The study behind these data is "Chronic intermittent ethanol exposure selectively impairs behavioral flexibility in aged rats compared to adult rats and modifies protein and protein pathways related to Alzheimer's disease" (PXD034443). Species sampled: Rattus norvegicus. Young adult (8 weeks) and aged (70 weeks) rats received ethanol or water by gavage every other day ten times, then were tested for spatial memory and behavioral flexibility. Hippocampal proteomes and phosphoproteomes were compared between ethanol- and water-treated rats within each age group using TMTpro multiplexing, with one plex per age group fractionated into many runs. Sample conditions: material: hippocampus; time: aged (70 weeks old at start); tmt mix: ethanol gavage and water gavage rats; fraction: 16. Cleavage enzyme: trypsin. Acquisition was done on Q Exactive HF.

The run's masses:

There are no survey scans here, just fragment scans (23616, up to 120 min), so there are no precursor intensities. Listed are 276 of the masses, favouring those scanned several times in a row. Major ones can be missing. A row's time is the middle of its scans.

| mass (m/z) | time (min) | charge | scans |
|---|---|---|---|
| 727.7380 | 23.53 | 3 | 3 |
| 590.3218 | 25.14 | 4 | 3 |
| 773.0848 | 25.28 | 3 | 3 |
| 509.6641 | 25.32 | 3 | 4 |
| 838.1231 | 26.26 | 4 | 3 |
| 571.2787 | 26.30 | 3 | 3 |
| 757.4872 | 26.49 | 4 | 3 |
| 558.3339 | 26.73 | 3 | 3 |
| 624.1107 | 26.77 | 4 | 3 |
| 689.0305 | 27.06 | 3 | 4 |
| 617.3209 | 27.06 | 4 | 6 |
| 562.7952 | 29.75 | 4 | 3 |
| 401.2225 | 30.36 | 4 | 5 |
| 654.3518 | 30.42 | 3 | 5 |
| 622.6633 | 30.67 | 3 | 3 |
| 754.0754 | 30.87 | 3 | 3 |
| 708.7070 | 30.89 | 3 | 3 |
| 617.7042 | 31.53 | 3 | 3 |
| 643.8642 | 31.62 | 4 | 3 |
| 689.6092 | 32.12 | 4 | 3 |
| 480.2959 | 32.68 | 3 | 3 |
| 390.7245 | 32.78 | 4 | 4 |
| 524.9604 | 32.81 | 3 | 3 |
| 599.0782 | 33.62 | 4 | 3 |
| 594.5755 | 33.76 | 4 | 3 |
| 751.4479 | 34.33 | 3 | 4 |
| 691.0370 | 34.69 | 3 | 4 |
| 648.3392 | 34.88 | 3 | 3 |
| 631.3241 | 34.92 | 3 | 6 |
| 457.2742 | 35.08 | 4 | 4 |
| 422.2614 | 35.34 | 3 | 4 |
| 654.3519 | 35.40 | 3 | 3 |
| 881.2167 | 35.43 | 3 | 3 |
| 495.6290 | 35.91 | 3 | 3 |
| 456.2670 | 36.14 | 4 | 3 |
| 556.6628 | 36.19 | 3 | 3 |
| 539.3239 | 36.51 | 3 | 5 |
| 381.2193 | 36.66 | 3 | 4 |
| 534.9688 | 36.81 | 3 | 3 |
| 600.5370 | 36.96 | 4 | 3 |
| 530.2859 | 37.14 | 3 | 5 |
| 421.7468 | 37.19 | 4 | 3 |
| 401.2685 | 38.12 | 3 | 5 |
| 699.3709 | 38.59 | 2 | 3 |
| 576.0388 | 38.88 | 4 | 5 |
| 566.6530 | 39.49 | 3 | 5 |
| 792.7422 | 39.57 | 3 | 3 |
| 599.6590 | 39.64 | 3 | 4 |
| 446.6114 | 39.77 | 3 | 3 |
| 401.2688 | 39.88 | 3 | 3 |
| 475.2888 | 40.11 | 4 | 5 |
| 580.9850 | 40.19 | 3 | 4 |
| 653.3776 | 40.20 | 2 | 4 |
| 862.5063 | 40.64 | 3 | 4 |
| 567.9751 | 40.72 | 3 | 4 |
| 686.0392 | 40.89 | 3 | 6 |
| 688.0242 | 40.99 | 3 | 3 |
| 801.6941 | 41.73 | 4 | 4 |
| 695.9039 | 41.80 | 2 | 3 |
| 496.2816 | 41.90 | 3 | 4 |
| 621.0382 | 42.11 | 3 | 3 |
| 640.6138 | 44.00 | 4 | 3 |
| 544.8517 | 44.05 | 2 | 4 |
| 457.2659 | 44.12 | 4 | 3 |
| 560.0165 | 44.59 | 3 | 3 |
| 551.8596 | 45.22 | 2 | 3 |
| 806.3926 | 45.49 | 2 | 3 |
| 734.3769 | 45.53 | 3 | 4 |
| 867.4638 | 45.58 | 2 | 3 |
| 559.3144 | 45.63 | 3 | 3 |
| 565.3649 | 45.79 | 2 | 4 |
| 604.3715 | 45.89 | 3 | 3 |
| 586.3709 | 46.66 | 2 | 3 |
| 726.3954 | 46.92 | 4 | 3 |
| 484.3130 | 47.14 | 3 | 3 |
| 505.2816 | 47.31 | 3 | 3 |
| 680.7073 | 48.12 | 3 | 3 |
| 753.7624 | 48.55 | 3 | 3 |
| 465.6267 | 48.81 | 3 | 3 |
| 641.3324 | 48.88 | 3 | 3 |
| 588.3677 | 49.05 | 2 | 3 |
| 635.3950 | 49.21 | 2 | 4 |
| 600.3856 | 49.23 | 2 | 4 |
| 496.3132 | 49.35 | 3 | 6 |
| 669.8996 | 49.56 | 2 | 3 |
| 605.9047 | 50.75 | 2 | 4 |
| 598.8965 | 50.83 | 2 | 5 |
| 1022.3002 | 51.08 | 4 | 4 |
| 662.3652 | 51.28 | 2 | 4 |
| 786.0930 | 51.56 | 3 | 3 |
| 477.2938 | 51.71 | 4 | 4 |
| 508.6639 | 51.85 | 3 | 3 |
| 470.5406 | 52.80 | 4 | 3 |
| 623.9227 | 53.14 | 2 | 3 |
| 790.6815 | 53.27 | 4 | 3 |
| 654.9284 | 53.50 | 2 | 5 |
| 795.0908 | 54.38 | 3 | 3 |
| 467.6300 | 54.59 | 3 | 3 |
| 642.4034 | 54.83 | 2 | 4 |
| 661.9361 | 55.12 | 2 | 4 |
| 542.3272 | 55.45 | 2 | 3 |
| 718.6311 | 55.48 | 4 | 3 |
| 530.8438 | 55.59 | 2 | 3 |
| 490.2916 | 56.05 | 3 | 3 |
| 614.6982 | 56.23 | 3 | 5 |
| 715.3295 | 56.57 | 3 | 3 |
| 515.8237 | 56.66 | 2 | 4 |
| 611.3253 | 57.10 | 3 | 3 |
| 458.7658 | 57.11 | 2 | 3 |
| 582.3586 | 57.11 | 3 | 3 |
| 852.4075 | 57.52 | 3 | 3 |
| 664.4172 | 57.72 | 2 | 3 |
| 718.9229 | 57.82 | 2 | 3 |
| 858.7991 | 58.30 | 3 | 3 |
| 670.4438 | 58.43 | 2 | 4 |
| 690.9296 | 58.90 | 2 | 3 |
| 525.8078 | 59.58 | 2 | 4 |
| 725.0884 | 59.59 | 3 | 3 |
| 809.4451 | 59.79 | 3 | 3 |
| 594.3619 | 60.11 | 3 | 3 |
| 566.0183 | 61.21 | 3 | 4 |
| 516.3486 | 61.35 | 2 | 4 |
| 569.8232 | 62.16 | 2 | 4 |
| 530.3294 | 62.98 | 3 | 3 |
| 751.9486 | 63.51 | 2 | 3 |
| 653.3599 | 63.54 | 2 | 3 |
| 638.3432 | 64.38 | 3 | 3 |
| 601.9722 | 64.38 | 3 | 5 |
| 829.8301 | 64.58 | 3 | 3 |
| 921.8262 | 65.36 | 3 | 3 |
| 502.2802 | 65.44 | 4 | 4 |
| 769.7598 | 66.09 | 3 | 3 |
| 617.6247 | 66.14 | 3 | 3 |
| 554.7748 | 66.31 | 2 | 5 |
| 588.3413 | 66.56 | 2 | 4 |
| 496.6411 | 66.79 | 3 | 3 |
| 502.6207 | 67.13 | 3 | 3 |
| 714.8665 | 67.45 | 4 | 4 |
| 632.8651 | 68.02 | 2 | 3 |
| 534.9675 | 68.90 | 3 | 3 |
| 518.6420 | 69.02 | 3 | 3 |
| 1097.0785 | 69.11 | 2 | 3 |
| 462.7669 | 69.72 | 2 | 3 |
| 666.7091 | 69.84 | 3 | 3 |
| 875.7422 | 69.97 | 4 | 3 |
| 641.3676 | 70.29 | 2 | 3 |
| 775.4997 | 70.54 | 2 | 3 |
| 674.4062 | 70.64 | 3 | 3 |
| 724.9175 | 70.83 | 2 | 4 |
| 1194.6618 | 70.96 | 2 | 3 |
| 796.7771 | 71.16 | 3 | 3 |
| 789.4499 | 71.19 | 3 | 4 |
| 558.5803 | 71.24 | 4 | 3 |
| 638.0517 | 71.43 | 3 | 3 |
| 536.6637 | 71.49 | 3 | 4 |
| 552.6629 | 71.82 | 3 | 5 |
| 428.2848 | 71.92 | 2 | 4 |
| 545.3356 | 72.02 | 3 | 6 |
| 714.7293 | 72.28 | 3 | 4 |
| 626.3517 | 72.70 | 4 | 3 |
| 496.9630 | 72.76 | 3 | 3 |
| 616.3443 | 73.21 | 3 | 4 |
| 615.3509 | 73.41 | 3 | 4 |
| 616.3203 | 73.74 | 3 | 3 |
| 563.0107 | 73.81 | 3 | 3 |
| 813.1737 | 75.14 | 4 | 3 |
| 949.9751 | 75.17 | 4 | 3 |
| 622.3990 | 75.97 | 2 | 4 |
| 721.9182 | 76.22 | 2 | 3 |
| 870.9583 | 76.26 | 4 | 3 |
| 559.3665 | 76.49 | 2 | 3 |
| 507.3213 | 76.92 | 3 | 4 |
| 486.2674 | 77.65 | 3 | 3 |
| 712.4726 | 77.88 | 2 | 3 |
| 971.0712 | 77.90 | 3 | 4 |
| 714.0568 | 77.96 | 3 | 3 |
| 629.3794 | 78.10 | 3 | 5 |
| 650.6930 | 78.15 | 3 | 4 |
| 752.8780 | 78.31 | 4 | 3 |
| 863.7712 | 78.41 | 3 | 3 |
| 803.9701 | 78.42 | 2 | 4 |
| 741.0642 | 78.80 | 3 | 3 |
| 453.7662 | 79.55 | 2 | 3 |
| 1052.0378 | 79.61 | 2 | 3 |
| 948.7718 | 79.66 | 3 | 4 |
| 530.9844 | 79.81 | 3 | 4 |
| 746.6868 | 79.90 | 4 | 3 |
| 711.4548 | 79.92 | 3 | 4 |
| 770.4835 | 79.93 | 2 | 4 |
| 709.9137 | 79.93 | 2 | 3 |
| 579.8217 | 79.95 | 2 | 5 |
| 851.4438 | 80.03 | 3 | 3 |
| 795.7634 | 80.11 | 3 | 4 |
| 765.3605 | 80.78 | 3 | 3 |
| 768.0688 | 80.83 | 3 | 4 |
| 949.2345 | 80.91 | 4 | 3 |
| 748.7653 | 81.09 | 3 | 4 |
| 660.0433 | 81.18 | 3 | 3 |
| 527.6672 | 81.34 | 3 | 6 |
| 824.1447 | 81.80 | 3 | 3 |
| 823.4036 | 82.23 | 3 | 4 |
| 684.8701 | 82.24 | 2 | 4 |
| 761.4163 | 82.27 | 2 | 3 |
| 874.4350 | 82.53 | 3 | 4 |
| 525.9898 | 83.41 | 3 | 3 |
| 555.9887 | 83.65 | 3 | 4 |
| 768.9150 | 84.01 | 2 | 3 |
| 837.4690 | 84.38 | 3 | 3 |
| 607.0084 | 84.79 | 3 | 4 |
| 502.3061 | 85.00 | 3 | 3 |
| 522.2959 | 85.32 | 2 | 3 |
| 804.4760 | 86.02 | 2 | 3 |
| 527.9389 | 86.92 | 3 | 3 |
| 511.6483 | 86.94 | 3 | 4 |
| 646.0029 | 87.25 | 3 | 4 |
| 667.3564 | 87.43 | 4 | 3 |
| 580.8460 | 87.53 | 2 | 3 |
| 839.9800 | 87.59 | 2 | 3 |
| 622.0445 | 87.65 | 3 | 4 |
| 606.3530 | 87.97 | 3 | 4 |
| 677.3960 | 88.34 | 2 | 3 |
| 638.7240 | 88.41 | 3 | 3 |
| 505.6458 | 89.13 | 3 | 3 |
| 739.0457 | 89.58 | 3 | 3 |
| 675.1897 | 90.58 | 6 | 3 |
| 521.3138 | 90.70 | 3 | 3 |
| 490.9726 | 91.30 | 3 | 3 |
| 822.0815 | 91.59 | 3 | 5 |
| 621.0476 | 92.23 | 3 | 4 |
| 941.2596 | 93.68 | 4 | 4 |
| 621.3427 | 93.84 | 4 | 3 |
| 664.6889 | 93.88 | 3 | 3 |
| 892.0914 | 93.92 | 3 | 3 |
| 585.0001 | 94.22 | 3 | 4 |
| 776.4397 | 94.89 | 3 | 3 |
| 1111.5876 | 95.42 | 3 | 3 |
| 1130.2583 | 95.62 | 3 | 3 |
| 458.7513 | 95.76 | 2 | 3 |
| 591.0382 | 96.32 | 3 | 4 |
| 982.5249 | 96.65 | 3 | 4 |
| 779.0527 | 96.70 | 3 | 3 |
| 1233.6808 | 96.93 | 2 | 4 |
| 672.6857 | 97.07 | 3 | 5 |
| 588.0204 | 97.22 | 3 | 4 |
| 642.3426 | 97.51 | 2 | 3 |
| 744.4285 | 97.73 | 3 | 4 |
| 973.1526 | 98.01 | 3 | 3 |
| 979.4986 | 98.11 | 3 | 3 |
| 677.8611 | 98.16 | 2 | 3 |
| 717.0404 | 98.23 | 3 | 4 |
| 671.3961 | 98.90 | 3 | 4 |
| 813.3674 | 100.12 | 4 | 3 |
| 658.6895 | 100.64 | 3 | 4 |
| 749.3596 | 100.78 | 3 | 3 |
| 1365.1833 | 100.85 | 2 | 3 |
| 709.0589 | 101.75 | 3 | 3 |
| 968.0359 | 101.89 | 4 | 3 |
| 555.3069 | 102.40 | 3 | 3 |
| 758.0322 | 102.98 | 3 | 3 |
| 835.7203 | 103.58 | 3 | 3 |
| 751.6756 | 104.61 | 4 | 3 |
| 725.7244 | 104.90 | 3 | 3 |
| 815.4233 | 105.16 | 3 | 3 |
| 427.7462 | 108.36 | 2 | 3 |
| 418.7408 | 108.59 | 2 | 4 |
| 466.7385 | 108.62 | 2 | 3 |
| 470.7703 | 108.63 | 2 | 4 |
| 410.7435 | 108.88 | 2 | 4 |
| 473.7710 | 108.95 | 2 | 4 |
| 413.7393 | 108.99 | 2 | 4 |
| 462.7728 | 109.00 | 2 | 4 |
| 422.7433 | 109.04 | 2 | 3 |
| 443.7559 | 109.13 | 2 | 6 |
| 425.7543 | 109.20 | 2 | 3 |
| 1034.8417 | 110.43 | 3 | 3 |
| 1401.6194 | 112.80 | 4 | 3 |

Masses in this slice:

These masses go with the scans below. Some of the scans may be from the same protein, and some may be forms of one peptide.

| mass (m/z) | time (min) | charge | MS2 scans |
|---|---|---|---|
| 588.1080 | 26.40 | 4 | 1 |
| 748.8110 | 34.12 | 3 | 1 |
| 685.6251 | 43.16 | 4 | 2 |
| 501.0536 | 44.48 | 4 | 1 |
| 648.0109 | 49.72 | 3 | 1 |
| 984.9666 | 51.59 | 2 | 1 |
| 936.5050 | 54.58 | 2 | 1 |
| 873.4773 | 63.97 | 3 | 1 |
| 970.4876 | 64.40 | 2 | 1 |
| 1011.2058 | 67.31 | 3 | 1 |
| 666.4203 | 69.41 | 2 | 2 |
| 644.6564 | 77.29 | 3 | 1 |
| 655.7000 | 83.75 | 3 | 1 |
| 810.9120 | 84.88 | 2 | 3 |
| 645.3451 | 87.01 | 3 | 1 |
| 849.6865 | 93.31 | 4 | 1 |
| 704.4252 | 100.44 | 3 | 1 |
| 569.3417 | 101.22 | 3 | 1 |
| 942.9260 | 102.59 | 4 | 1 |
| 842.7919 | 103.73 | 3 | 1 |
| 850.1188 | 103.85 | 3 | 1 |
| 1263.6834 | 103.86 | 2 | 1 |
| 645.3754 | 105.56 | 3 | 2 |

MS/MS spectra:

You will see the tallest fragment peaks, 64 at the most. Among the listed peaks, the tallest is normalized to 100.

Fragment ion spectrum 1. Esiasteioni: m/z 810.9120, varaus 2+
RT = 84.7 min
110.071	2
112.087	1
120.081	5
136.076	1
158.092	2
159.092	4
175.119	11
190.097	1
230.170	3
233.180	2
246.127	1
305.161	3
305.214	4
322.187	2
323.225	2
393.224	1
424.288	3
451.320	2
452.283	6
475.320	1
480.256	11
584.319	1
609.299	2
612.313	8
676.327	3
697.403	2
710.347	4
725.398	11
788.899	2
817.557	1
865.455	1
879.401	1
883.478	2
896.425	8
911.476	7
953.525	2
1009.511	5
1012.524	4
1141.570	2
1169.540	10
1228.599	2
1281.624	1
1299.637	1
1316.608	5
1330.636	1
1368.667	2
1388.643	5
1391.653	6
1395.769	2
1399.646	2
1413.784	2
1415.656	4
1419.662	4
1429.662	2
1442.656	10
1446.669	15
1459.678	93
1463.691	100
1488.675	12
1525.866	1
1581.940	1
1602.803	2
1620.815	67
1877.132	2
Marked peaks: 1620.815 = prec, 480.256 = y4, 175.119 = y1, 725.398 = b3, 1169.540 = y9, 612.313 = b2, 896.425 = y7, 911.476 = b4, 452.283 = b1, 120.081 = Imm-F, 1009.511 = y8, 159.092 = Imm-W, 305.214 = whole tag, 710.347 = y6, 1012.524 = b5, 424.288 = a1, 305.161 = y2-NH3, 697.403 = a3, 158.092 = y1-NH3, 1141.570 = b6, 883.478 = a4, 1228.599 = b7, 609.299 = y5, 322.187 = y2, 393.224 = y3, 584.319 = a2, 1281.624 = b8-H2O, 879.401 = y7-NH3, 1299.637 = b8, 112.087 = Imm-R-NH3
Plausible peptides:
1) [+304.2071]-FC[+57.0215]IWTESAFR, confident, 99%

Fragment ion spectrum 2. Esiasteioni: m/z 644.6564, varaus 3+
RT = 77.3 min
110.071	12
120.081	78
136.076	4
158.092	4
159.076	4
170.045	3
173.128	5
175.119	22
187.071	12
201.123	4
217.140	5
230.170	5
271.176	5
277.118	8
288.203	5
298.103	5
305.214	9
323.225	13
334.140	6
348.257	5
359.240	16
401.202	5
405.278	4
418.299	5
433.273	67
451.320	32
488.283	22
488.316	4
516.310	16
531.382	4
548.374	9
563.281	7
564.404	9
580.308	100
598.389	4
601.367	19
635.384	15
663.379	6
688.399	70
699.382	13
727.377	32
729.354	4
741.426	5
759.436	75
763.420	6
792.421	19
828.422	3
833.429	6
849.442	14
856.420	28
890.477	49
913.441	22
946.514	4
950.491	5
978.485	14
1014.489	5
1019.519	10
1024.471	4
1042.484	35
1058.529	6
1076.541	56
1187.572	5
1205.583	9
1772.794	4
Marked peaks: 580.308 = b2, 120.081 = Imm-F, 759.436 = y7, 688.399 = y6, 433.273 = b1, 1076.541 = y10, 890.477 = y8, 1042.484 = b6, 727.377 = b3, 856.420 = b4, 913.441 = b5, 488.283 = y4, 175.119 = y1, 601.367 = y5, 792.421 = b4-CH4SO, 516.310 = b2-CH4SO, 359.240 = y3, 978.485 = b6-CH4SO, 849.442 = b5-CH4SO, 699.382 = a3, 187.071 = EG internal, 1019.519 = y9, 1205.583 = y11, 305.214 = whole tag, 277.118 = FE internal, 563.281 = b2-NH3, 663.379 = b3-CH4SO, 334.140 = FEG internal, 1058.529 = y10-H2O, 741.426 = y7-H2O, 1187.572 = y11-H2O, 288.203 = y2, 173.128 = SL-CO internal, 401.202 = ASLE internal, 271.176 = y2-NH3, 1014.489 = a6, 1024.471 = b6-H2O, 158.092 = y1-NH3, 405.278 = a1, 159.076 = AS internal, 201.123 = SL internal, 828.422 = a4
Plausible peptides:
1) [+304.2071]-QM[+15.9949]FEGEMASLEALR, confident, 99%

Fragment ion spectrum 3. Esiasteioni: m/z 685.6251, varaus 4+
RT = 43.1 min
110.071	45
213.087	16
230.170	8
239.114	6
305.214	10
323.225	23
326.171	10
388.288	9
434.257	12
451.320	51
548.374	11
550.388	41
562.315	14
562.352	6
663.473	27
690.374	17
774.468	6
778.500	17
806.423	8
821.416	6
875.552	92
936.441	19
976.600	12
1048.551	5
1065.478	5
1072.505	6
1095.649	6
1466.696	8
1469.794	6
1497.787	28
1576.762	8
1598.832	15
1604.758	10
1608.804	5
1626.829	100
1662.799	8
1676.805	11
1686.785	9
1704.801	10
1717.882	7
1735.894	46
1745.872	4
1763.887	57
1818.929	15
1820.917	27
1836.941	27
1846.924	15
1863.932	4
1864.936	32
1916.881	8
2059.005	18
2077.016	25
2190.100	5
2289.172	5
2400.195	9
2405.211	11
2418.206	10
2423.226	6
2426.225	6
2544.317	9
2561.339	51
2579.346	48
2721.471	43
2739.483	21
Marked peaks: 1626.829 = b8, 875.552 = y5, 1763.887 = b9, 451.320 = y1, 1735.894 = a9, 110.071 = Imm-H, 550.388 = y2, 1864.936 = b10, 1497.787 = b7, 1836.941 = a10, 663.473 = y3, 2077.016 = b12, 2739.483 = prec, 936.441 = b5, 2059.005 = b12-H2O, 690.374 = b3, 778.500 = y4, 213.087 = PD internal, 1598.832 = a8, 1846.924 = b10-H2O, 562.315 = b2, 434.257 = b1, 976.600 = y6, 305.214 = whole tag, 326.171 = PDI internal, 806.423 = DEK[+304.2071]E internal, 821.416 = b4, 562.352 = EK[+304.2071] internal, 1469.794 = a7, 239.114 = HT internal, 1095.649 = y7-H2O, 2190.100 = b13, 1065.478 = b6, 1608.804 = b8-H2O, 2289.172 = b14, 1745.872 = b9-H2O
Plausible peptides:
1) [+304.2071]-EQQMDEK[+304.2071]EHTPDIVK[+304.2071], confident, 99%

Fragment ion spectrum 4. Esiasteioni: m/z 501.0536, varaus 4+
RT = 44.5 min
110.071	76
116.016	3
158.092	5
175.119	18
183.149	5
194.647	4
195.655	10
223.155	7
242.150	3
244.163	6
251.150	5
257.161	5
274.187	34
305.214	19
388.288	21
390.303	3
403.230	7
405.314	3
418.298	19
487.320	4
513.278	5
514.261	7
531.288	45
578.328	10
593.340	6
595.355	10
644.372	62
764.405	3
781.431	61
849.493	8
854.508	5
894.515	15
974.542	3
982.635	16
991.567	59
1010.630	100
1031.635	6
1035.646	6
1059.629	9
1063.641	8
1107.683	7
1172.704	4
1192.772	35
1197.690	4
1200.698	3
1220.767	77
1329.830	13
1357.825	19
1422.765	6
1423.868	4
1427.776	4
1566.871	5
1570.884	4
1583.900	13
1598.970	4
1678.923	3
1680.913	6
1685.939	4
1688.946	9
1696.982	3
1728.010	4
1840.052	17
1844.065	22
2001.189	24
Marked peaks: 1010.630 = b3, 1220.767 = b5, 110.071 = Imm-H, 644.372 = y5, 781.431 = y6, 991.567 = y8, 531.288 = y4, 1192.772 = a5, 274.187 = y2, 2001.189 = prec, 1357.825 = b6, 418.298 = b1, 305.214 = whole tag, 175.119 = y1, 982.635 = a3, 894.515 = y7, 1329.830 = a6, 1583.900 = y10, 578.328 = b2, 223.155 = LH-CO internal, 514.261 = y4-NH3, 403.230 = y3, 1107.683 = b4, 593.340 = C[+57.0215]K[+304.2071] internal, 251.150 = LH internal, 257.161 = y2-NH3, 1566.871 = y10-NH3, 158.092 = y1-NH3, 513.278 = y4-H2O, 1423.868 = y9, 1728.010 = b9, 1598.970 = b8, 390.303 = a1, 764.405 = y6-NH3, 974.542 = y8-NH3, 242.150 = IQ internal
Plausible peptides:
1) [+304.2071]-IC[+57.0215]K[+304.2071]PLHIQEVR, confident, 99%

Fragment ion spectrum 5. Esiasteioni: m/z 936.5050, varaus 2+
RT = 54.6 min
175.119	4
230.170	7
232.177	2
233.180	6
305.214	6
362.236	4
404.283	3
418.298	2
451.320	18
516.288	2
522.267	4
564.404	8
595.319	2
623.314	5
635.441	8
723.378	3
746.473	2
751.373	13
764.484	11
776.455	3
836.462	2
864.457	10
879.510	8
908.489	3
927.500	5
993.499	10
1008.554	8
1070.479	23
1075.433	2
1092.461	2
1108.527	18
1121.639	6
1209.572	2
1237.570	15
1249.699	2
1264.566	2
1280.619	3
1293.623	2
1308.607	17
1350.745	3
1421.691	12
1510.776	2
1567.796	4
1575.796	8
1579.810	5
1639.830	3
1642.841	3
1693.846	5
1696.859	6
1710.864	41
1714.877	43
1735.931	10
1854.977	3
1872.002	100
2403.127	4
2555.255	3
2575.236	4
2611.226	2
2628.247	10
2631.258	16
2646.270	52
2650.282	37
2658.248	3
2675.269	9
Marked peaks: 1872.002 = prec, 1108.527 = b7, 451.320 = y1, 1308.607 = b9, 1237.570 = b8, 751.373 = b4, 1421.691 = b10, 764.484 = y4, 993.499 = b6, 864.457 = b5, 635.441 = y3, 879.510 = y5, 564.404 = y2, 1008.554 = y6, 305.214 = whole tag, 1121.639 = y7, 927.500 = prec-H2O^2+, 623.314 = b3, 362.236 = b1, 522.267 = b2, 723.378 = a4, 1350.745 = y9, 1280.619 = a9, 746.473 = y4-H2O, 836.462 = a5, 1249.699 = y8, 1209.572 = a8, 1510.776 = y10, 595.319 = a3
Plausible peptides:
1) [+304.2071]-GC[+57.0215]TQLEDEALK[+304.2071], confident, 99%

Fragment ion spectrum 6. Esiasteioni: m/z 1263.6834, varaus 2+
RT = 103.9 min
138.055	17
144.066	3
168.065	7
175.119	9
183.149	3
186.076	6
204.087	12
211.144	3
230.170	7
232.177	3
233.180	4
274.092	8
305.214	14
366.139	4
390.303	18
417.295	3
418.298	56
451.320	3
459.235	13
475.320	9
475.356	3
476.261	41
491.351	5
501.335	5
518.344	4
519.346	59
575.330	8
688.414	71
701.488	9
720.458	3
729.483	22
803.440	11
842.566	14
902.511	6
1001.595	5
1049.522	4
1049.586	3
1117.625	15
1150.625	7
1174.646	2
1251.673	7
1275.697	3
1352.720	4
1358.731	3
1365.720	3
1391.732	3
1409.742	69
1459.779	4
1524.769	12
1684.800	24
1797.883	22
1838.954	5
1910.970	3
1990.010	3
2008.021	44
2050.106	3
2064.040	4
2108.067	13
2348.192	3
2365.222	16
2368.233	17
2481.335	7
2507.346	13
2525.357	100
Marked peaks: 688.414 = y6, 1409.742 = y13, 519.346 = b2, 418.298 = b1, 2008.021 = y18, 476.261 = y4, 1684.800 = y15, 1797.883 = y16, 729.483 = b4, 390.303 = a1, 1117.625 = b7, 842.566 = b5, 305.214 = whole tag, 459.235 = y4-NH3, 1524.769 = y14, 803.440 = y7, 701.488 = a4, 175.119 = y1, 575.330 = y5, 1251.673 = y11, 1150.625 = y10, 902.511 = y8, 491.351 = a2, 1838.954 = b14, 501.335 = b2-H2O, 1352.720 = y12, 1459.779 = b11-H2O, 1275.697 = b9, 1358.731 = b10-H2O, 1910.970 = y17, 1049.586 = y9, 1391.732 = y13-H2O, 183.149 = PI-CO internal, 1990.010 = y18-H2O, 211.144 = PI internal, 1174.646 = b8
Plausible peptides:
1) [+304.2071]-LTPILC[+57.0215]DGTTTFVDLVPGFR, confident, 99%

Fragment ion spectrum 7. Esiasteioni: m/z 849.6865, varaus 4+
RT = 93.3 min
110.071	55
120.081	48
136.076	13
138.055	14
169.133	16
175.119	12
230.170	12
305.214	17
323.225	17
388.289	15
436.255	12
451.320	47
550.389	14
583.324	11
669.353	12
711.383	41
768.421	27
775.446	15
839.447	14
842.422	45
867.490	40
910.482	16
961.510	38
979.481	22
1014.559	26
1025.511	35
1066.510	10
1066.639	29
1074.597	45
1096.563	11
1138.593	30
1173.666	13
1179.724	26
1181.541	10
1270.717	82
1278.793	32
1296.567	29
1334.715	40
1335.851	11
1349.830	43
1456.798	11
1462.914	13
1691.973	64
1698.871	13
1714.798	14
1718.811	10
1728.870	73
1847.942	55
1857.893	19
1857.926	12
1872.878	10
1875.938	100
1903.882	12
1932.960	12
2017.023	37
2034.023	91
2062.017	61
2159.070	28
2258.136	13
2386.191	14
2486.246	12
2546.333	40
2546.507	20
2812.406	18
Marked peaks: 1875.938 = b10, 2034.023 = a11, 1270.717 = y12-CH4SO, 1728.870 = b9, 2062.017 = b11, 110.071 = Imm-H, 1847.942 = a10, 120.081 = Imm-F, 842.422 = b4, 1074.597 = y10-CH4SO, 711.383 = b3, 1334.715 = y12, 961.510 = y9-CH4SO, 1025.511 = y9, 1138.593 = y10, 1296.567 = b8, 2159.070 = b12, 979.481 = b5, 305.214 = whole tag, 910.482 = y8, 775.446 = y7-CH4SO, 839.447 = y7, 2258.136 = b13, 1173.666 = y11-CH4SO, 436.255 = b1, 1857.926 = b10-H2O, 2486.246 = b15, 175.119 = y1, 583.324 = b2, 1456.798 = y13-CH4SO, 1066.510 = b6, 1181.541 = b7
Plausible peptides:
1) [+304.2071]-MFQMHSDDK[+304.2071]FWPVLDATFVM[+15.9949]VAR, confident, 99%

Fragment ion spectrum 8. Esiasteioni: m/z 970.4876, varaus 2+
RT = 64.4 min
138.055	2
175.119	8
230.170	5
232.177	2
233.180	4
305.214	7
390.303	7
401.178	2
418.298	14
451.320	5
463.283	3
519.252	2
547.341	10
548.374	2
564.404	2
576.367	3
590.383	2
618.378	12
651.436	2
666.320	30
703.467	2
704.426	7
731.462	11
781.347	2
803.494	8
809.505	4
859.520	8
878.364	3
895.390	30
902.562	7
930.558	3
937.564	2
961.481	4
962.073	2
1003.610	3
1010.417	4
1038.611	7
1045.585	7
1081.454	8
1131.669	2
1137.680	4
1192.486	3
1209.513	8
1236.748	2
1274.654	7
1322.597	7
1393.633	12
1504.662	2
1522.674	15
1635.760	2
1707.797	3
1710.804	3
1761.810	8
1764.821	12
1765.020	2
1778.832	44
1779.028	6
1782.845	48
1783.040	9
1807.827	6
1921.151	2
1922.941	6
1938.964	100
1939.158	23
Marked peaks: 666.320 = y5, 895.390 = y7, 1522.674 = y13, 418.298 = b1, 618.378 = b3, 1393.633 = y12, 731.462 = b4, 547.341 = b2, 175.119 = y1, 1081.454 = y9, 859.520 = b5, 1209.513 = y10, 1045.585 = b7, 1322.597 = y11, 390.303 = a1, 305.214 = whole tag, 902.562 = a6, 1274.654 = b9, 1010.417 = y8, 961.481 = prec-H2O^2+, 930.558 = b6, 1192.486 = y10-NH3, 878.364 = y7-NH3, 781.347 = y6, 401.178 = y3-NH3, 519.252 = y4, 1504.662 = y13-H2O, 590.383 = a3, 703.467 = a4
Plausible peptides:
1) [+304.2071]-IEALQADNDFTNER, confident, 99%

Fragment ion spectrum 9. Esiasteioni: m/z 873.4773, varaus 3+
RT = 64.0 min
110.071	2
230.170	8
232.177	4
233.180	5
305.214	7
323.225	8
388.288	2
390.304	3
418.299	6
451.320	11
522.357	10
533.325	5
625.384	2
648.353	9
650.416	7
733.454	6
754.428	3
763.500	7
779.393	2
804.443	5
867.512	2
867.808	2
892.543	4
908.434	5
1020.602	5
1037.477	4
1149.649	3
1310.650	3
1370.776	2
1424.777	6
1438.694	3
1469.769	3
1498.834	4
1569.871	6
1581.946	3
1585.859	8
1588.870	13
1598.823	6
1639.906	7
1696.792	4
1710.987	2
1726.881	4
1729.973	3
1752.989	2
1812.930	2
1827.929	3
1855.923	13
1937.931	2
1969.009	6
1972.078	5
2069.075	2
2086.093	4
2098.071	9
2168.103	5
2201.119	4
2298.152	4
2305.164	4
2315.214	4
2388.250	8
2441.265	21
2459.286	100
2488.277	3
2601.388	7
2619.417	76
Marked peaks: 1855.923 = b10, 451.320 = y1, 522.357 = y2, 648.353 = b3, 763.500 = y4, 650.416 = y3, 305.214 = whole tag, 1969.009 = b11, 1598.823 = b8, 418.299 = b1, 533.325 = b2, 2168.103 = b13, 908.434 = b5, 1020.602 = y6, 1037.477 = b6, 892.543 = y5, 2201.119 = y13, 1726.881 = b9, 2086.093 = y12, 1469.769 = b7, 1149.649 = y7, 1827.929 = a10, 390.304 = a1, 1581.946 = y8, 2069.075 = y12-NH3, 779.393 = b4, 867.808 = prec-NH3^3+, 1710.987 = y9
Plausible peptides:
1) [+304.2071]-IDDMEEK[+304.2071]EQELQAK[+304.2071], confident, 99%

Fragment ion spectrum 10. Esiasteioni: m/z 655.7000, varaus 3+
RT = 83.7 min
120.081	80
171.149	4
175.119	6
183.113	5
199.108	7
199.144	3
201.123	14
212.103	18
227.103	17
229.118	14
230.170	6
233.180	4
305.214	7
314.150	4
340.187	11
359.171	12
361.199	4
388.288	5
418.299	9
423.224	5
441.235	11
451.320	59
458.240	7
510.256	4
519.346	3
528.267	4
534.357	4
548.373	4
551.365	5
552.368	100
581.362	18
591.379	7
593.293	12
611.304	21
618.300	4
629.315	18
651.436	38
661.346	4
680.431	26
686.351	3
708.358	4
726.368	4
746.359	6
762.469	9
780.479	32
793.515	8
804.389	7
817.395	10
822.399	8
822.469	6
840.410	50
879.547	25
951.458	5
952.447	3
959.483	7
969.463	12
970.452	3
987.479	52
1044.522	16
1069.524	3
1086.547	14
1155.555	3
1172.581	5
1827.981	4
Marked peaks: 680.431 = b3, 581.362 = b2, 1044.522 = y9, 817.395 = y6, 418.299 = b1, 793.515 = b4, 305.214 = whole tag, 746.359 = y5, 175.119 = y1, 1172.581 = y10, 618.300 = y4, 361.199 = y2, 1155.555 = y10-NH3
Plausible peptides:
1) [+304.2071]-LYVLQGGLAQQEWR, probable, 90%

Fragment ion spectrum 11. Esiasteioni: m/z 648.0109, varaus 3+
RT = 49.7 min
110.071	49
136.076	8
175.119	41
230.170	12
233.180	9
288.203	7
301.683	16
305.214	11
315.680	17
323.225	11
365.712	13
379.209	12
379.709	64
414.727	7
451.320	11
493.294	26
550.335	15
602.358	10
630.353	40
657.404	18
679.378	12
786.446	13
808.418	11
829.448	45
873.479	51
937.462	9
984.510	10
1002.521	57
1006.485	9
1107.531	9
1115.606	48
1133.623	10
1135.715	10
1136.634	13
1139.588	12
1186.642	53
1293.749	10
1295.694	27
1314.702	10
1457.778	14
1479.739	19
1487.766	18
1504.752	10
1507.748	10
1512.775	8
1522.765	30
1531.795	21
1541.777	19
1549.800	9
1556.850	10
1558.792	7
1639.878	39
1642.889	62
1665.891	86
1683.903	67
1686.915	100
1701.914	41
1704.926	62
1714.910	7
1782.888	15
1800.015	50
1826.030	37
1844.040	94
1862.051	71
Marked peaks: 175.119 = y1, 550.335 = y4, 1457.778 = b7-H3PO4, 679.378 = y5, 808.418 = y6, 305.214 = whole tag, 1556.850 = b8-H3PO4, 937.462 = y7, 1107.531 = y9-H3PO4, 1006.485 = y8-H3PO4, 136.076 = Imm-Y, 288.203 = y2
Plausible peptides:
1) [+304.2071]-K[+304.2071]TS[+79.9663]EEEYVIR, probable, 85%
2) none of these, unlikely, 15%

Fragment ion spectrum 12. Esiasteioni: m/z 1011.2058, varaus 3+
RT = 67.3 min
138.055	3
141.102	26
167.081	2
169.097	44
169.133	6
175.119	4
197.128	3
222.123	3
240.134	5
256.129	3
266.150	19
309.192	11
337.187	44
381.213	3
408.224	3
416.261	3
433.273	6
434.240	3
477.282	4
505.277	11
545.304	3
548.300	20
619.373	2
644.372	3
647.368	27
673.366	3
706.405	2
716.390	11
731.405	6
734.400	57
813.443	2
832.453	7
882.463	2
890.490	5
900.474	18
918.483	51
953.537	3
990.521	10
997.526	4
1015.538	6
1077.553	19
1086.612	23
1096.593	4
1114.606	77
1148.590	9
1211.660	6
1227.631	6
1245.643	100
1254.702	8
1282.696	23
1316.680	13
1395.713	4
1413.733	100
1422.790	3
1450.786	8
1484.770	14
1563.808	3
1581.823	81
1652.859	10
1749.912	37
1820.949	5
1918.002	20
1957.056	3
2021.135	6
Marked peaks: 1413.733 = y14, 1245.643 = y12, 1581.823 = y16, 1114.606 = b8, 734.400 = b4, 918.483 = b6, 337.187 = PAPA internal, 169.097 = PA internal, 1749.912 = y18, 647.368 = b3, 141.102 = PA-CO internal, 1282.696 = b10, 1086.612 = a8, 1918.002 = y20, 548.300 = b2, 1077.553 = y10, 266.150 = PAP internal, 900.474 = b6-H2O, 1484.770 = y15, 1316.680 = y13, 505.277 = PAPAPA internal, 716.390 = b4-H2O, 990.521 = y9, 1652.859 = y17, 1148.590 = y11, 1450.786 = b12, 1254.702 = a10, 832.453 = y7, 1211.660 = b9, 731.405 = y6, 1015.538 = b7, 1227.631 = y12-H2O, 169.133 = PV-CO internal, 433.273 = b1, 1820.949 = y19, 890.490 = a6, 240.134 = APA internal, 997.526 = b7-H2O, 1096.593 = b8-H2O, 1395.713 = y14-H2O, 175.119 = y1, 416.261 = y3, 381.213 = PSPV internal, 1563.808 = y16-H2O, 545.304 = y4, 644.372 = y5, 434.240 = PAPAP internal, 197.128 = PV internal, 256.129 = PAS internal, 1422.790 = a12, 706.405 = a4, 619.373 = a3, 813.443 = b5-H2O
Plausible peptides:
1) [+304.2071]-QDVSPSPVPAPAPAPAPASASTSVEQLR, confident, 99%

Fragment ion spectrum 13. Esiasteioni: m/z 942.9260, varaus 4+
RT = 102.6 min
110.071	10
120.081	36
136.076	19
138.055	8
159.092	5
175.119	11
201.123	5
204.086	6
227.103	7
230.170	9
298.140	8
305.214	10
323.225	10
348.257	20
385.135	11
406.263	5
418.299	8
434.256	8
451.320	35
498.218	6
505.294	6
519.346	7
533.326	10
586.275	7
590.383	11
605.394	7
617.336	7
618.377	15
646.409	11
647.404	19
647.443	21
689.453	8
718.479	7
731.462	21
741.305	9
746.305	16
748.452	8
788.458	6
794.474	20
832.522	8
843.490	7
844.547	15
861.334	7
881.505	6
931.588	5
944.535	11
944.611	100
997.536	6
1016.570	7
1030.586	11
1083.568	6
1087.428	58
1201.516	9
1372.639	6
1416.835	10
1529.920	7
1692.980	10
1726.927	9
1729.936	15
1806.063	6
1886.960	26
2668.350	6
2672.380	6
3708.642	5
Marked peaks: 1087.428 = y9, 120.081 = Imm-F, 794.474 = b5, 136.076 = Imm-Y, 647.404 = b4, 746.305 = y6, 385.135 = PGDD internal, 175.119 = y1, 590.383 = b3, 305.214 = whole tag, 861.334 = y7, 519.346 = b2, 586.275 = y5, 881.505 = b6, 1372.639 = b10, 498.218 = PGDDL internal, 1083.568 = b8, 406.263 = b1
Plausible peptides:
1) [+304.2071]-TIAGFSDSC[+57.0215]EFYPGDDLFELLPEDC[+57.0215]PGC[+57.0215]PR, probable, 90%

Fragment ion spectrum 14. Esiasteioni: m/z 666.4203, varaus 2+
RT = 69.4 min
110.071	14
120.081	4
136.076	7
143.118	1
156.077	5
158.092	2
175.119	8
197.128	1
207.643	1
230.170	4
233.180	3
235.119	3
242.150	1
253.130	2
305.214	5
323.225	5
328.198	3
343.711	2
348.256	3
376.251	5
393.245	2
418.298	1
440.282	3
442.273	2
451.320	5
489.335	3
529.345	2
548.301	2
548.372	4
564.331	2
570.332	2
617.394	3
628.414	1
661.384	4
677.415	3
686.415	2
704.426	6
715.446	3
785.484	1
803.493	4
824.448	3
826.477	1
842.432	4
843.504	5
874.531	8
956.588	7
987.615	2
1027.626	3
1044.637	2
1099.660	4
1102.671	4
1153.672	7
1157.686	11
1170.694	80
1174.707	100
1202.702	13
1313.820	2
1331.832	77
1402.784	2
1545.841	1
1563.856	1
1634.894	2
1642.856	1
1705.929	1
Marked peaks: 1331.832 = prec, 175.119 = y1, 874.531 = b6, 956.588 = y9, 704.426 = b4, 376.251 = b1, 305.214 = whole tag, 843.504 = y8, 803.493 = b5, 489.335 = b2, 715.446 = y7, 348.256 = a1, 328.198 = y3-NH3, 617.394 = b3, 1044.637 = b8, 686.415 = b4-H2O, 987.615 = b7, 158.092 = y1-NH3, 529.345 = y5, 826.477 = y8-NH3, 628.414 = y6, 785.484 = b5-H2O
Plausible peptides:
1) [+304.2071]-ALQSVALGLR, confident, 99%

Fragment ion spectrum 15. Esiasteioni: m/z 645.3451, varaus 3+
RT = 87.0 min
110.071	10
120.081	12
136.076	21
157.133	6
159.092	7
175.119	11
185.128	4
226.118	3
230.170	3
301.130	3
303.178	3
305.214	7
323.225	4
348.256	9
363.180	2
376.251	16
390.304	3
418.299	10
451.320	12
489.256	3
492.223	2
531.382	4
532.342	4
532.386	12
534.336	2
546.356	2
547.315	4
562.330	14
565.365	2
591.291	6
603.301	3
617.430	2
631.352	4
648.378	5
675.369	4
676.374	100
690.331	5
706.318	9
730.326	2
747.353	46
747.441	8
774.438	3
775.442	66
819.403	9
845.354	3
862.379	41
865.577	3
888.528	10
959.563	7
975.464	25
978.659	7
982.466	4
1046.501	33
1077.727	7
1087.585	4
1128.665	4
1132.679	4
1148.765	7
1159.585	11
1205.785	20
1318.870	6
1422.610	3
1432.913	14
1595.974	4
Marked peaks: 676.374 = b3, 775.442 = b4, 747.353 = y6, 862.379 = y7, 1046.501 = y9, 975.464 = y8, 376.251 = b1, 562.330 = b2, 175.119 = y1, 1159.585 = y10, 888.528 = b5, 348.256 = a1, 305.214 = whole tag, 959.563 = b6, 159.092 = Imm-W, 157.133 = LA-CO internal, 648.378 = a3, 690.331 = y5, 185.128 = LA internal, 603.301 = y4, 489.256 = y3, 303.178 = y2, 845.354 = y7-NH3, 301.130 = WN internal, 730.326 = y6-NH3, 534.336 = a2
Plausible peptides:
1) [+304.2071]-AWNVLALDGSNWQR, confident, 99%

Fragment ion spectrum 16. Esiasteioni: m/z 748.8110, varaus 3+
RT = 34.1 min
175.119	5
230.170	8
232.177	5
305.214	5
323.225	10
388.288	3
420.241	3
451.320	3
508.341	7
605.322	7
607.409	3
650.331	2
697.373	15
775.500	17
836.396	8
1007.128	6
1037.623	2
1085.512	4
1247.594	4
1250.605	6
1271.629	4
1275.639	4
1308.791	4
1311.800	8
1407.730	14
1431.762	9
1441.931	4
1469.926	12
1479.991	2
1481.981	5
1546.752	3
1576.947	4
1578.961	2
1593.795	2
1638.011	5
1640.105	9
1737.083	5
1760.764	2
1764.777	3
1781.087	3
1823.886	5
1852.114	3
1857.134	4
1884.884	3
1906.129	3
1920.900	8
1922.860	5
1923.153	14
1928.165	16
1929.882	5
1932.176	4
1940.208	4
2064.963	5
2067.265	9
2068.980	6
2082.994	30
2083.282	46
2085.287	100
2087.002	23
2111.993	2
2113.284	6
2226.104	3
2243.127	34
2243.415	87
Marked peaks: 775.500 = y5, 1469.926 = b6, 1640.105 = y7, 605.322 = b4, 508.341 = y2, 1737.083 = b9, 305.214 = whole tag, 1638.011 = b8, 1441.931 = a6, 451.320 = y1, 607.409 = y3, 1037.623 = b5
Plausible peptides:
1) [+304.2071]-GAGDK[+304.2071]K[+304.2071]PAVGK[+304.2071], probable, 90%

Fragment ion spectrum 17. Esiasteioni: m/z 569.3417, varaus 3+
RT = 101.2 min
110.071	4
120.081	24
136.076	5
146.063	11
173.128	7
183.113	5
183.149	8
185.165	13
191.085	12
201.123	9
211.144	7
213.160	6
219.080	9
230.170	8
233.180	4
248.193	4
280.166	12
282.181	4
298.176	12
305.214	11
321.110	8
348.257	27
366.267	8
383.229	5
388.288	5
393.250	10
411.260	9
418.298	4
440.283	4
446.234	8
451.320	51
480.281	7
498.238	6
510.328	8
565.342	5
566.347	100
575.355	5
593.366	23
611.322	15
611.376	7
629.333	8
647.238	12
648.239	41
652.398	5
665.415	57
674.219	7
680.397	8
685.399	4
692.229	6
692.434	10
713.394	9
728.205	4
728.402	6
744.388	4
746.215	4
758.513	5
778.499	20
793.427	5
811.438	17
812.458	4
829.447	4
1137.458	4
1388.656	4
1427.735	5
Marked peaks: 566.347 = y2, 665.415 = y3, 451.320 = y1, 778.499 = y4, 811.438 = b8-H2O, 611.322 = b6-H2O, 185.165 = IV-CO internal, 191.085 = a2, 298.176 = SPL internal, 280.166 = SPL-H2O internal, 305.214 = whole tag, 201.123 = LS internal, 411.260 = PLSI internal, 219.080 = b2, 183.149 = PL-CO internal, 629.333 = b6, 510.328 = PLSIV internal, 611.376 = PLSIVT internal, 173.128 = LS-CO internal, 211.144 = PL internal, 498.238 = b5-H2O, 728.402 = b7, 213.160 = IV internal, 183.113 = LS-H2O internal, 829.447 = b8
Plausible peptides:
1) MSPLSIVTVLVDK[+304.2071], confident, 99%

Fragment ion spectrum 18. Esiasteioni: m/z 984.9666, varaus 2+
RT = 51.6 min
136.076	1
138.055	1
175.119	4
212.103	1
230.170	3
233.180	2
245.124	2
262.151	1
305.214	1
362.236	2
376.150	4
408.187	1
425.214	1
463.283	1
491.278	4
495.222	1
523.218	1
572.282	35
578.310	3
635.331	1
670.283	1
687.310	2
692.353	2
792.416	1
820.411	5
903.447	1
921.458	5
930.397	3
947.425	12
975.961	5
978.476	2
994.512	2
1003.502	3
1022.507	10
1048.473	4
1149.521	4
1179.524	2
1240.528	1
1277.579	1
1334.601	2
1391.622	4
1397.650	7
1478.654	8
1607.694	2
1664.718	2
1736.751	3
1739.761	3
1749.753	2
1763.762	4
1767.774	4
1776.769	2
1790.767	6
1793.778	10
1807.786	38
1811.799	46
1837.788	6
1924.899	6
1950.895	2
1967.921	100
Marked peaks: 572.282 = y4, 947.425 = y7, 1022.507 = b8, 1478.654 = y13, 1397.650 = b11, 820.411 = b6, 975.961 = prec-H2O^2+, 921.458 = b7, 175.119 = y1, 1391.622 = y12, 491.278 = b2, 1048.473 = y8, 376.150 = PYD internal, 1149.521 = y9, 930.397 = y7-NH3, 578.310 = b3, 1334.601 = y11, 362.236 = b1, 687.310 = y5, 692.353 = b5, 1607.694 = y14, 994.512 = a8, 245.124 = y2-NH3, 425.214 = y3, 305.214 = whole tag, 903.447 = b7-H2O, 635.331 = b4, 463.283 = a2, 136.076 = Imm-Y, 1277.579 = y10, 792.416 = a6, 262.151 = y2, 523.218 = PYDF internal, 670.283 = y5-NH3, 408.187 = y3-NH3
Plausible peptides:
1) [+304.2071]-GESGGQTTPYDFYSR, confident, 99%

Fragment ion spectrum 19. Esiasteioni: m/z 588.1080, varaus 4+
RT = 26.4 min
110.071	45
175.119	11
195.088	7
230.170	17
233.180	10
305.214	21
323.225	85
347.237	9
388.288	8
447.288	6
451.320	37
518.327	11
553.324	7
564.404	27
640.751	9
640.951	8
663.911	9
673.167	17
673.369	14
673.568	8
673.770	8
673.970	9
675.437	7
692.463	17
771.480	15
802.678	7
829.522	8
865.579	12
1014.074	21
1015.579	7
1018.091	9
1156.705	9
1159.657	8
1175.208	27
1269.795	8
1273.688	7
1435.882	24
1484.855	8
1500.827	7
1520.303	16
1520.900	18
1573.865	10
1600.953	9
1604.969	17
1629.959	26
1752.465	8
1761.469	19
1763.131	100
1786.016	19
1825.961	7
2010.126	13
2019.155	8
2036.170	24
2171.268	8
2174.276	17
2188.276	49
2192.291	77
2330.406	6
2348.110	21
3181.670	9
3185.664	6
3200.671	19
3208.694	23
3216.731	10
Marked peaks: 110.071 = Imm-H, 451.320 = y1, 1175.208 = prec^2+, 564.404 = y2, 305.214 = whole tag, 1786.016 = b11, 1520.900 = b9, 692.463 = y3, 865.579 = b2, 1156.705 = b5, 663.911 = b7^2+, 829.522 = y4, 1484.855 = y11, 1269.795 = b6, 675.437 = y3-NH3, 553.324 = b10^3+
Plausible peptides:
1) [+304.2071]-QK[+304.2071]PHGLGHGHQLK[+304.2071], confident, 99%

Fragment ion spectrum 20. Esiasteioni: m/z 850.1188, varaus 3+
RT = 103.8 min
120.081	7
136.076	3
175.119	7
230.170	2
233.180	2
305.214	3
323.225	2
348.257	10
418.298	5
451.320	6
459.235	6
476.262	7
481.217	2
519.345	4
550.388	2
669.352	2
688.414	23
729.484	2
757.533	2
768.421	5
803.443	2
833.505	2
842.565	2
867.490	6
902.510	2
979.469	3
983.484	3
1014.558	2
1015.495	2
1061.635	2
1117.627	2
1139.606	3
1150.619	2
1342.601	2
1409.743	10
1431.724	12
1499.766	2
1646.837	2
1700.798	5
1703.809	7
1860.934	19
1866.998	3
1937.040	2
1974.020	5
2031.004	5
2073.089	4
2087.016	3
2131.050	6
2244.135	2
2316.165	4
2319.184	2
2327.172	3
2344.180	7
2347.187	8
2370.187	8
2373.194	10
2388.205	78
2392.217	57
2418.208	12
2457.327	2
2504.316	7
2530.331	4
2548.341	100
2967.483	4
Relative to scan 6, the neutral mass is about 21.98 Da heavier. Shared peaks include that scan's b5, y1, y4, y6, y7, y8, y10 and y13. Shifted by that mass: scan 6's b7 to 1139.606, b14 to 1860.934.
Marked peaks: 2548.341 = prec, 688.414 = y6, 1860.934 = b14, 1409.743 = y13, 120.081 = Imm-F, 476.262 = y4, 175.119 = y1, 459.235 = y4-NH3, 2131.050 = y19, 1974.020 = b15, 418.298 = b1, 519.345 = b2, 2073.089 = b16, 305.214 = whole tag, 1139.606 = b7, 803.443 = y7, 1015.495 = y18^2+, 1646.837 = b12, 729.484 = b4, 842.565 = b5, 1499.766 = b11, 1150.619 = y10, 902.510 = y8
Plausible peptides:
1) [+304.2071]-LTPILC[+57.0215]DGTTTFVDLVPGFR plus a sodium ion in place of a proton (+21.982 Da), site not determined, probable, 90%

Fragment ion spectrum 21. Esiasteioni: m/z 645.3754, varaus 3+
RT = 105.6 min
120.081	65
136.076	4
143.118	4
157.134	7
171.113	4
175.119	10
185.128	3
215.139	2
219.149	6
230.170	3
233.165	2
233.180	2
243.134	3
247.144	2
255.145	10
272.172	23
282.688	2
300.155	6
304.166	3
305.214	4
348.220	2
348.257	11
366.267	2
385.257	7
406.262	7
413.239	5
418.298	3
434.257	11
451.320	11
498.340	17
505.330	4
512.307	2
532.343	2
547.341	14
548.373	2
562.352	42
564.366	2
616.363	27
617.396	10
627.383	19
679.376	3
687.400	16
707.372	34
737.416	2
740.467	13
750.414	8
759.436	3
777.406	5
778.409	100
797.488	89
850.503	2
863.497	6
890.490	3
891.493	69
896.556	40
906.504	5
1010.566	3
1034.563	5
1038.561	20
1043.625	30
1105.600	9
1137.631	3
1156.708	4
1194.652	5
Marked peaks: 778.409 = b4, 797.488 = y7, 891.493 = b5, 120.081 = Imm-F, 896.556 = y8, 707.372 = b3, 1043.625 = y9, 272.172 = y2, 1038.561 = b6, 627.383 = y5, 498.340 = y4, 547.341 = b2, 740.467 = y6, 434.257 = b1, 175.119 = y1, 255.145 = y2-NH3, 750.414 = a4, 406.262 = a1, 157.134 = AL-CO internal, 385.257 = y3, 863.497 = a5, 300.155 = GLE internal, 219.149 = FV-CO internal, 413.239 = GLEL internal, 1194.652 = b8, 305.214 = whole tag, 143.118 = GL-CO internal, 1156.708 = y10, 171.113 = GL internal, 243.134 = LE internal, 679.376 = a3, 185.128 = AL internal, 1137.631 = b7, 304.166 = FVG internal, 1010.566 = a6, 247.144 = FV internal, 215.139 = LE-CO internal
Plausible peptides:
1) [+304.2071]-ELC[+57.0215]ALFVGLELIPR, confident, 99%

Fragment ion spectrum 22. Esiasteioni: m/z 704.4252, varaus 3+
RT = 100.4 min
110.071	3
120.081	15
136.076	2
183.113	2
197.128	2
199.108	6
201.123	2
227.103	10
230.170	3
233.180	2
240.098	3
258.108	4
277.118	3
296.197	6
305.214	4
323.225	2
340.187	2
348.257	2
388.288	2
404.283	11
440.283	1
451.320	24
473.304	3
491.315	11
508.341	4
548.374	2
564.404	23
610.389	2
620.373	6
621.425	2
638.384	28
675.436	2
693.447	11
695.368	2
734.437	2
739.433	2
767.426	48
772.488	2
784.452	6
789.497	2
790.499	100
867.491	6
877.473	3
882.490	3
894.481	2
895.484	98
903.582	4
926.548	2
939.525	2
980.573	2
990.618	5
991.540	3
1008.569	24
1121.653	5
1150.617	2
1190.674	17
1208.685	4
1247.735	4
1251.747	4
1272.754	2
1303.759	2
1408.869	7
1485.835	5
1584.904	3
Marked peaks: 790.499 = y4, 895.484 = b5, 767.426 = b4, 638.384 = b3, 1008.569 = b6, 451.320 = y1, 564.404 = y2, 1190.674 = b8-H2O, 120.081 = Imm-F, 693.447 = y3, 491.315 = b2, 404.283 = b1, 227.103 = PE internal, 199.108 = PE-CO internal, 620.373 = b3-H2O, 867.491 = a5, 990.618 = y6, 1121.653 = b7, 1208.685 = b8, 305.214 = whole tag, 903.582 = y5, 258.108 = EQ internal, 240.098 = EQ-H2O internal, 473.304 = b2-H2O, 877.473 = b5-H2O, 277.118 = FE internal, 991.540 = b6-NH3, 340.187 = LPE internal, 675.436 = y3-H2O, 980.573 = a6, 1303.759 = b9-H2O, 739.433 = a4, 201.123 = LS internal, 610.389 = a3, 183.113 = LS-H2O internal, 772.488 = y4-H2O
Plausible peptides:
1) [+304.2071]-VSFEQILSLPELK[+304.2071], confident, 99%

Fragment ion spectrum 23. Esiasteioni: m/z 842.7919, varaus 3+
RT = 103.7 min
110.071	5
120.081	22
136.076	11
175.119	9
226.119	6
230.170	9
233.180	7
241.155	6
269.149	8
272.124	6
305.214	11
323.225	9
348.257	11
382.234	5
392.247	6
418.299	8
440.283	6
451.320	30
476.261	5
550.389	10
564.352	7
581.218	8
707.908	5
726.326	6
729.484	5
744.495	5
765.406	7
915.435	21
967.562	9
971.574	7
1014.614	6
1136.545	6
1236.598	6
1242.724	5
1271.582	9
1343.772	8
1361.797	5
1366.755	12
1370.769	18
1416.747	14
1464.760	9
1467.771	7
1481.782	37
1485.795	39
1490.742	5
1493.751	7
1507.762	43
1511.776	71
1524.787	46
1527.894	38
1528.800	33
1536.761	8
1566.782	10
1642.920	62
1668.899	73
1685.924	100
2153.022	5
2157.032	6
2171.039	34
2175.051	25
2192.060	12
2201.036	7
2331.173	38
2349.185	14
Same neutral mass as scan 6, at another charge and at about the same time. Recurring here: scan 6's b1, b4, y1 and y4.
Marked peaks: 120.081 = Imm-F, 305.214 = whole tag, 175.119 = y1, 418.299 = b1, 729.484 = b4, 476.261 = y4
Plausible peptides:
1) [+304.2071]-LTPILC[+57.0215]DGTTTFVDLVPGFR, probable, 90%

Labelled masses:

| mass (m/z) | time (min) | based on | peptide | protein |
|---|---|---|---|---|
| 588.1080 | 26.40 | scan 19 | [+304.2071]-QK[+304.2071]PHGLGHGHQLK[+304.2071] | Kng1 |
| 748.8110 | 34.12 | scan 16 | [+304.2071]-GAGDK[+304.2071]K[+304.2071]PAVGK[+304.2071] | Rpl4 |
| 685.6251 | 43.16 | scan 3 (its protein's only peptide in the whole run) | [+304.2071]-EQQMDEK[+304.2071]EHTPDIVK[+304.2071] | Rbsn (rests on one peptide) |
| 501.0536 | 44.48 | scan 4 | [+304.2071]-IC[+57.0215]K[+304.2071]PLHIQEVR | Acot9 |
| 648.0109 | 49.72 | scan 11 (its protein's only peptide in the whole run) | [+304.2071]-K[+304.2071]TS[+79.9663]EEEYVIR | Arhgef6 (rests on one peptide) |
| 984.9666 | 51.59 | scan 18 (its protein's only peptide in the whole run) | [+304.2071]-GESGGQTTPYDFYSR | Pbld (rests on one peptide) |
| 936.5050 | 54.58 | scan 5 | [+304.2071]-GC[+57.0215]TQLEDEALK[+304.2071] | Fbxl20 |
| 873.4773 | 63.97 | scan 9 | [+304.2071]-IDDMEEK[+304.2071]EQELQAK[+304.2071] | Slmap |
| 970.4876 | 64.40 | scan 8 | [+304.2071]-IEALQADNDFTNER | Slmap |
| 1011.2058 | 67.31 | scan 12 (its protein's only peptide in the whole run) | [+304.2071]-QDVSPSPVPAPAPAPAPASASTSVEQLR | Dennd1a (rests on one peptide) |
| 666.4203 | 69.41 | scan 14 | [+304.2071]-ALQSVALGLR | Iqgap1 |
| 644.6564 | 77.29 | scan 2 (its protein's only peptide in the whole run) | [+304.2071]-QM[+15.9949]FEGEMASLEALR | Fn3k (rests on one peptide) |
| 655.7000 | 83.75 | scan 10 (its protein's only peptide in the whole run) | [+304.2071]-LYVLQGGLAQQEWR | Psme4 (rests on one peptide) |
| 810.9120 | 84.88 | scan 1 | [+304.2071]-FC[+57.0215]IWTESAFR | Rpl4 |
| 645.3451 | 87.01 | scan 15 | [+304.2071]-AWNVLALDGSNWQR | Fbxl20 |
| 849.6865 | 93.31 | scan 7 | [+304.2071]-MFQMHSDDK[+304.2071]FWPVLDATFVM[+15.9949]VAR | Acot9 |
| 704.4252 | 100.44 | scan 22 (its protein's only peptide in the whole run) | [+304.2071]-VSFEQILSLPELK[+304.2071] | Cib1 (rests on one peptide) |
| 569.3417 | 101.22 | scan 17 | MSPLSIVTVLVDK[+304.2071] | Acot9 |
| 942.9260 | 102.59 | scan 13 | [+304.2071]-TIAGFSDSC[+57.0215]EFYPGDDLFELLPEDC[+57.0215]PGC[+57.0215]PR | Kng1 |
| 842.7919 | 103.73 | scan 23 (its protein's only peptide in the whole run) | [+304.2071]-LTPILC[+57.0215]DGTTTFVDLVPGFR | Zw10 (rests on one peptide) |
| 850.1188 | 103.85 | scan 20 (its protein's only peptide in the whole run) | [+304.2071]-LTPILC[+57.0215]DGTTTFVDLVPGFR + a sodium ion in place of a proton (+21.982 Da) (site open) | Zw10 (rests on one peptide) |
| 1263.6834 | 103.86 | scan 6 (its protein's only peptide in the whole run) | [+304.2071]-LTPILC[+57.0215]DGTTTFVDLVPGFR | Zw10 (rests on one peptide) |
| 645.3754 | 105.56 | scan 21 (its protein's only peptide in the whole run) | [+304.2071]-ELC[+57.0215]ALFVGLELIPR | Thnsl2 (rests on one peptide) |

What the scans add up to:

- Scans 1 and 16: 2 peptides of Large ribosomal subunit protein uL4 (Rpl4, P50878). These scans cover residues 249-258 and 373-383 of its 421 residues.
- Scans 4, 7 and 17: 3 peptides of Acyl-CoA thioesterase 9 (Acot9, Q5U2X8). These scans cover residues 30-40, 138-150 and 184-206 of its 439 residues.
- Scans 5 and 15: 2 peptides of F-box/LRR-repeat protein 20 (Fbxl20, Q9QZH7). These scans cover residues 54-67 and 204-214 of its 276 residues.
- Scans 8 and 9: 2 peptides of Sarcolemmal membrane-associated protein (Slmap, P0C219). These scans cover residues 348-375 of its 858 residues.
- Scans 13 and 19: 2 peptides of Kininogen-1 (Kng1, P08934). These scans cover residues 240-269 and 453-465 of its 639 residues.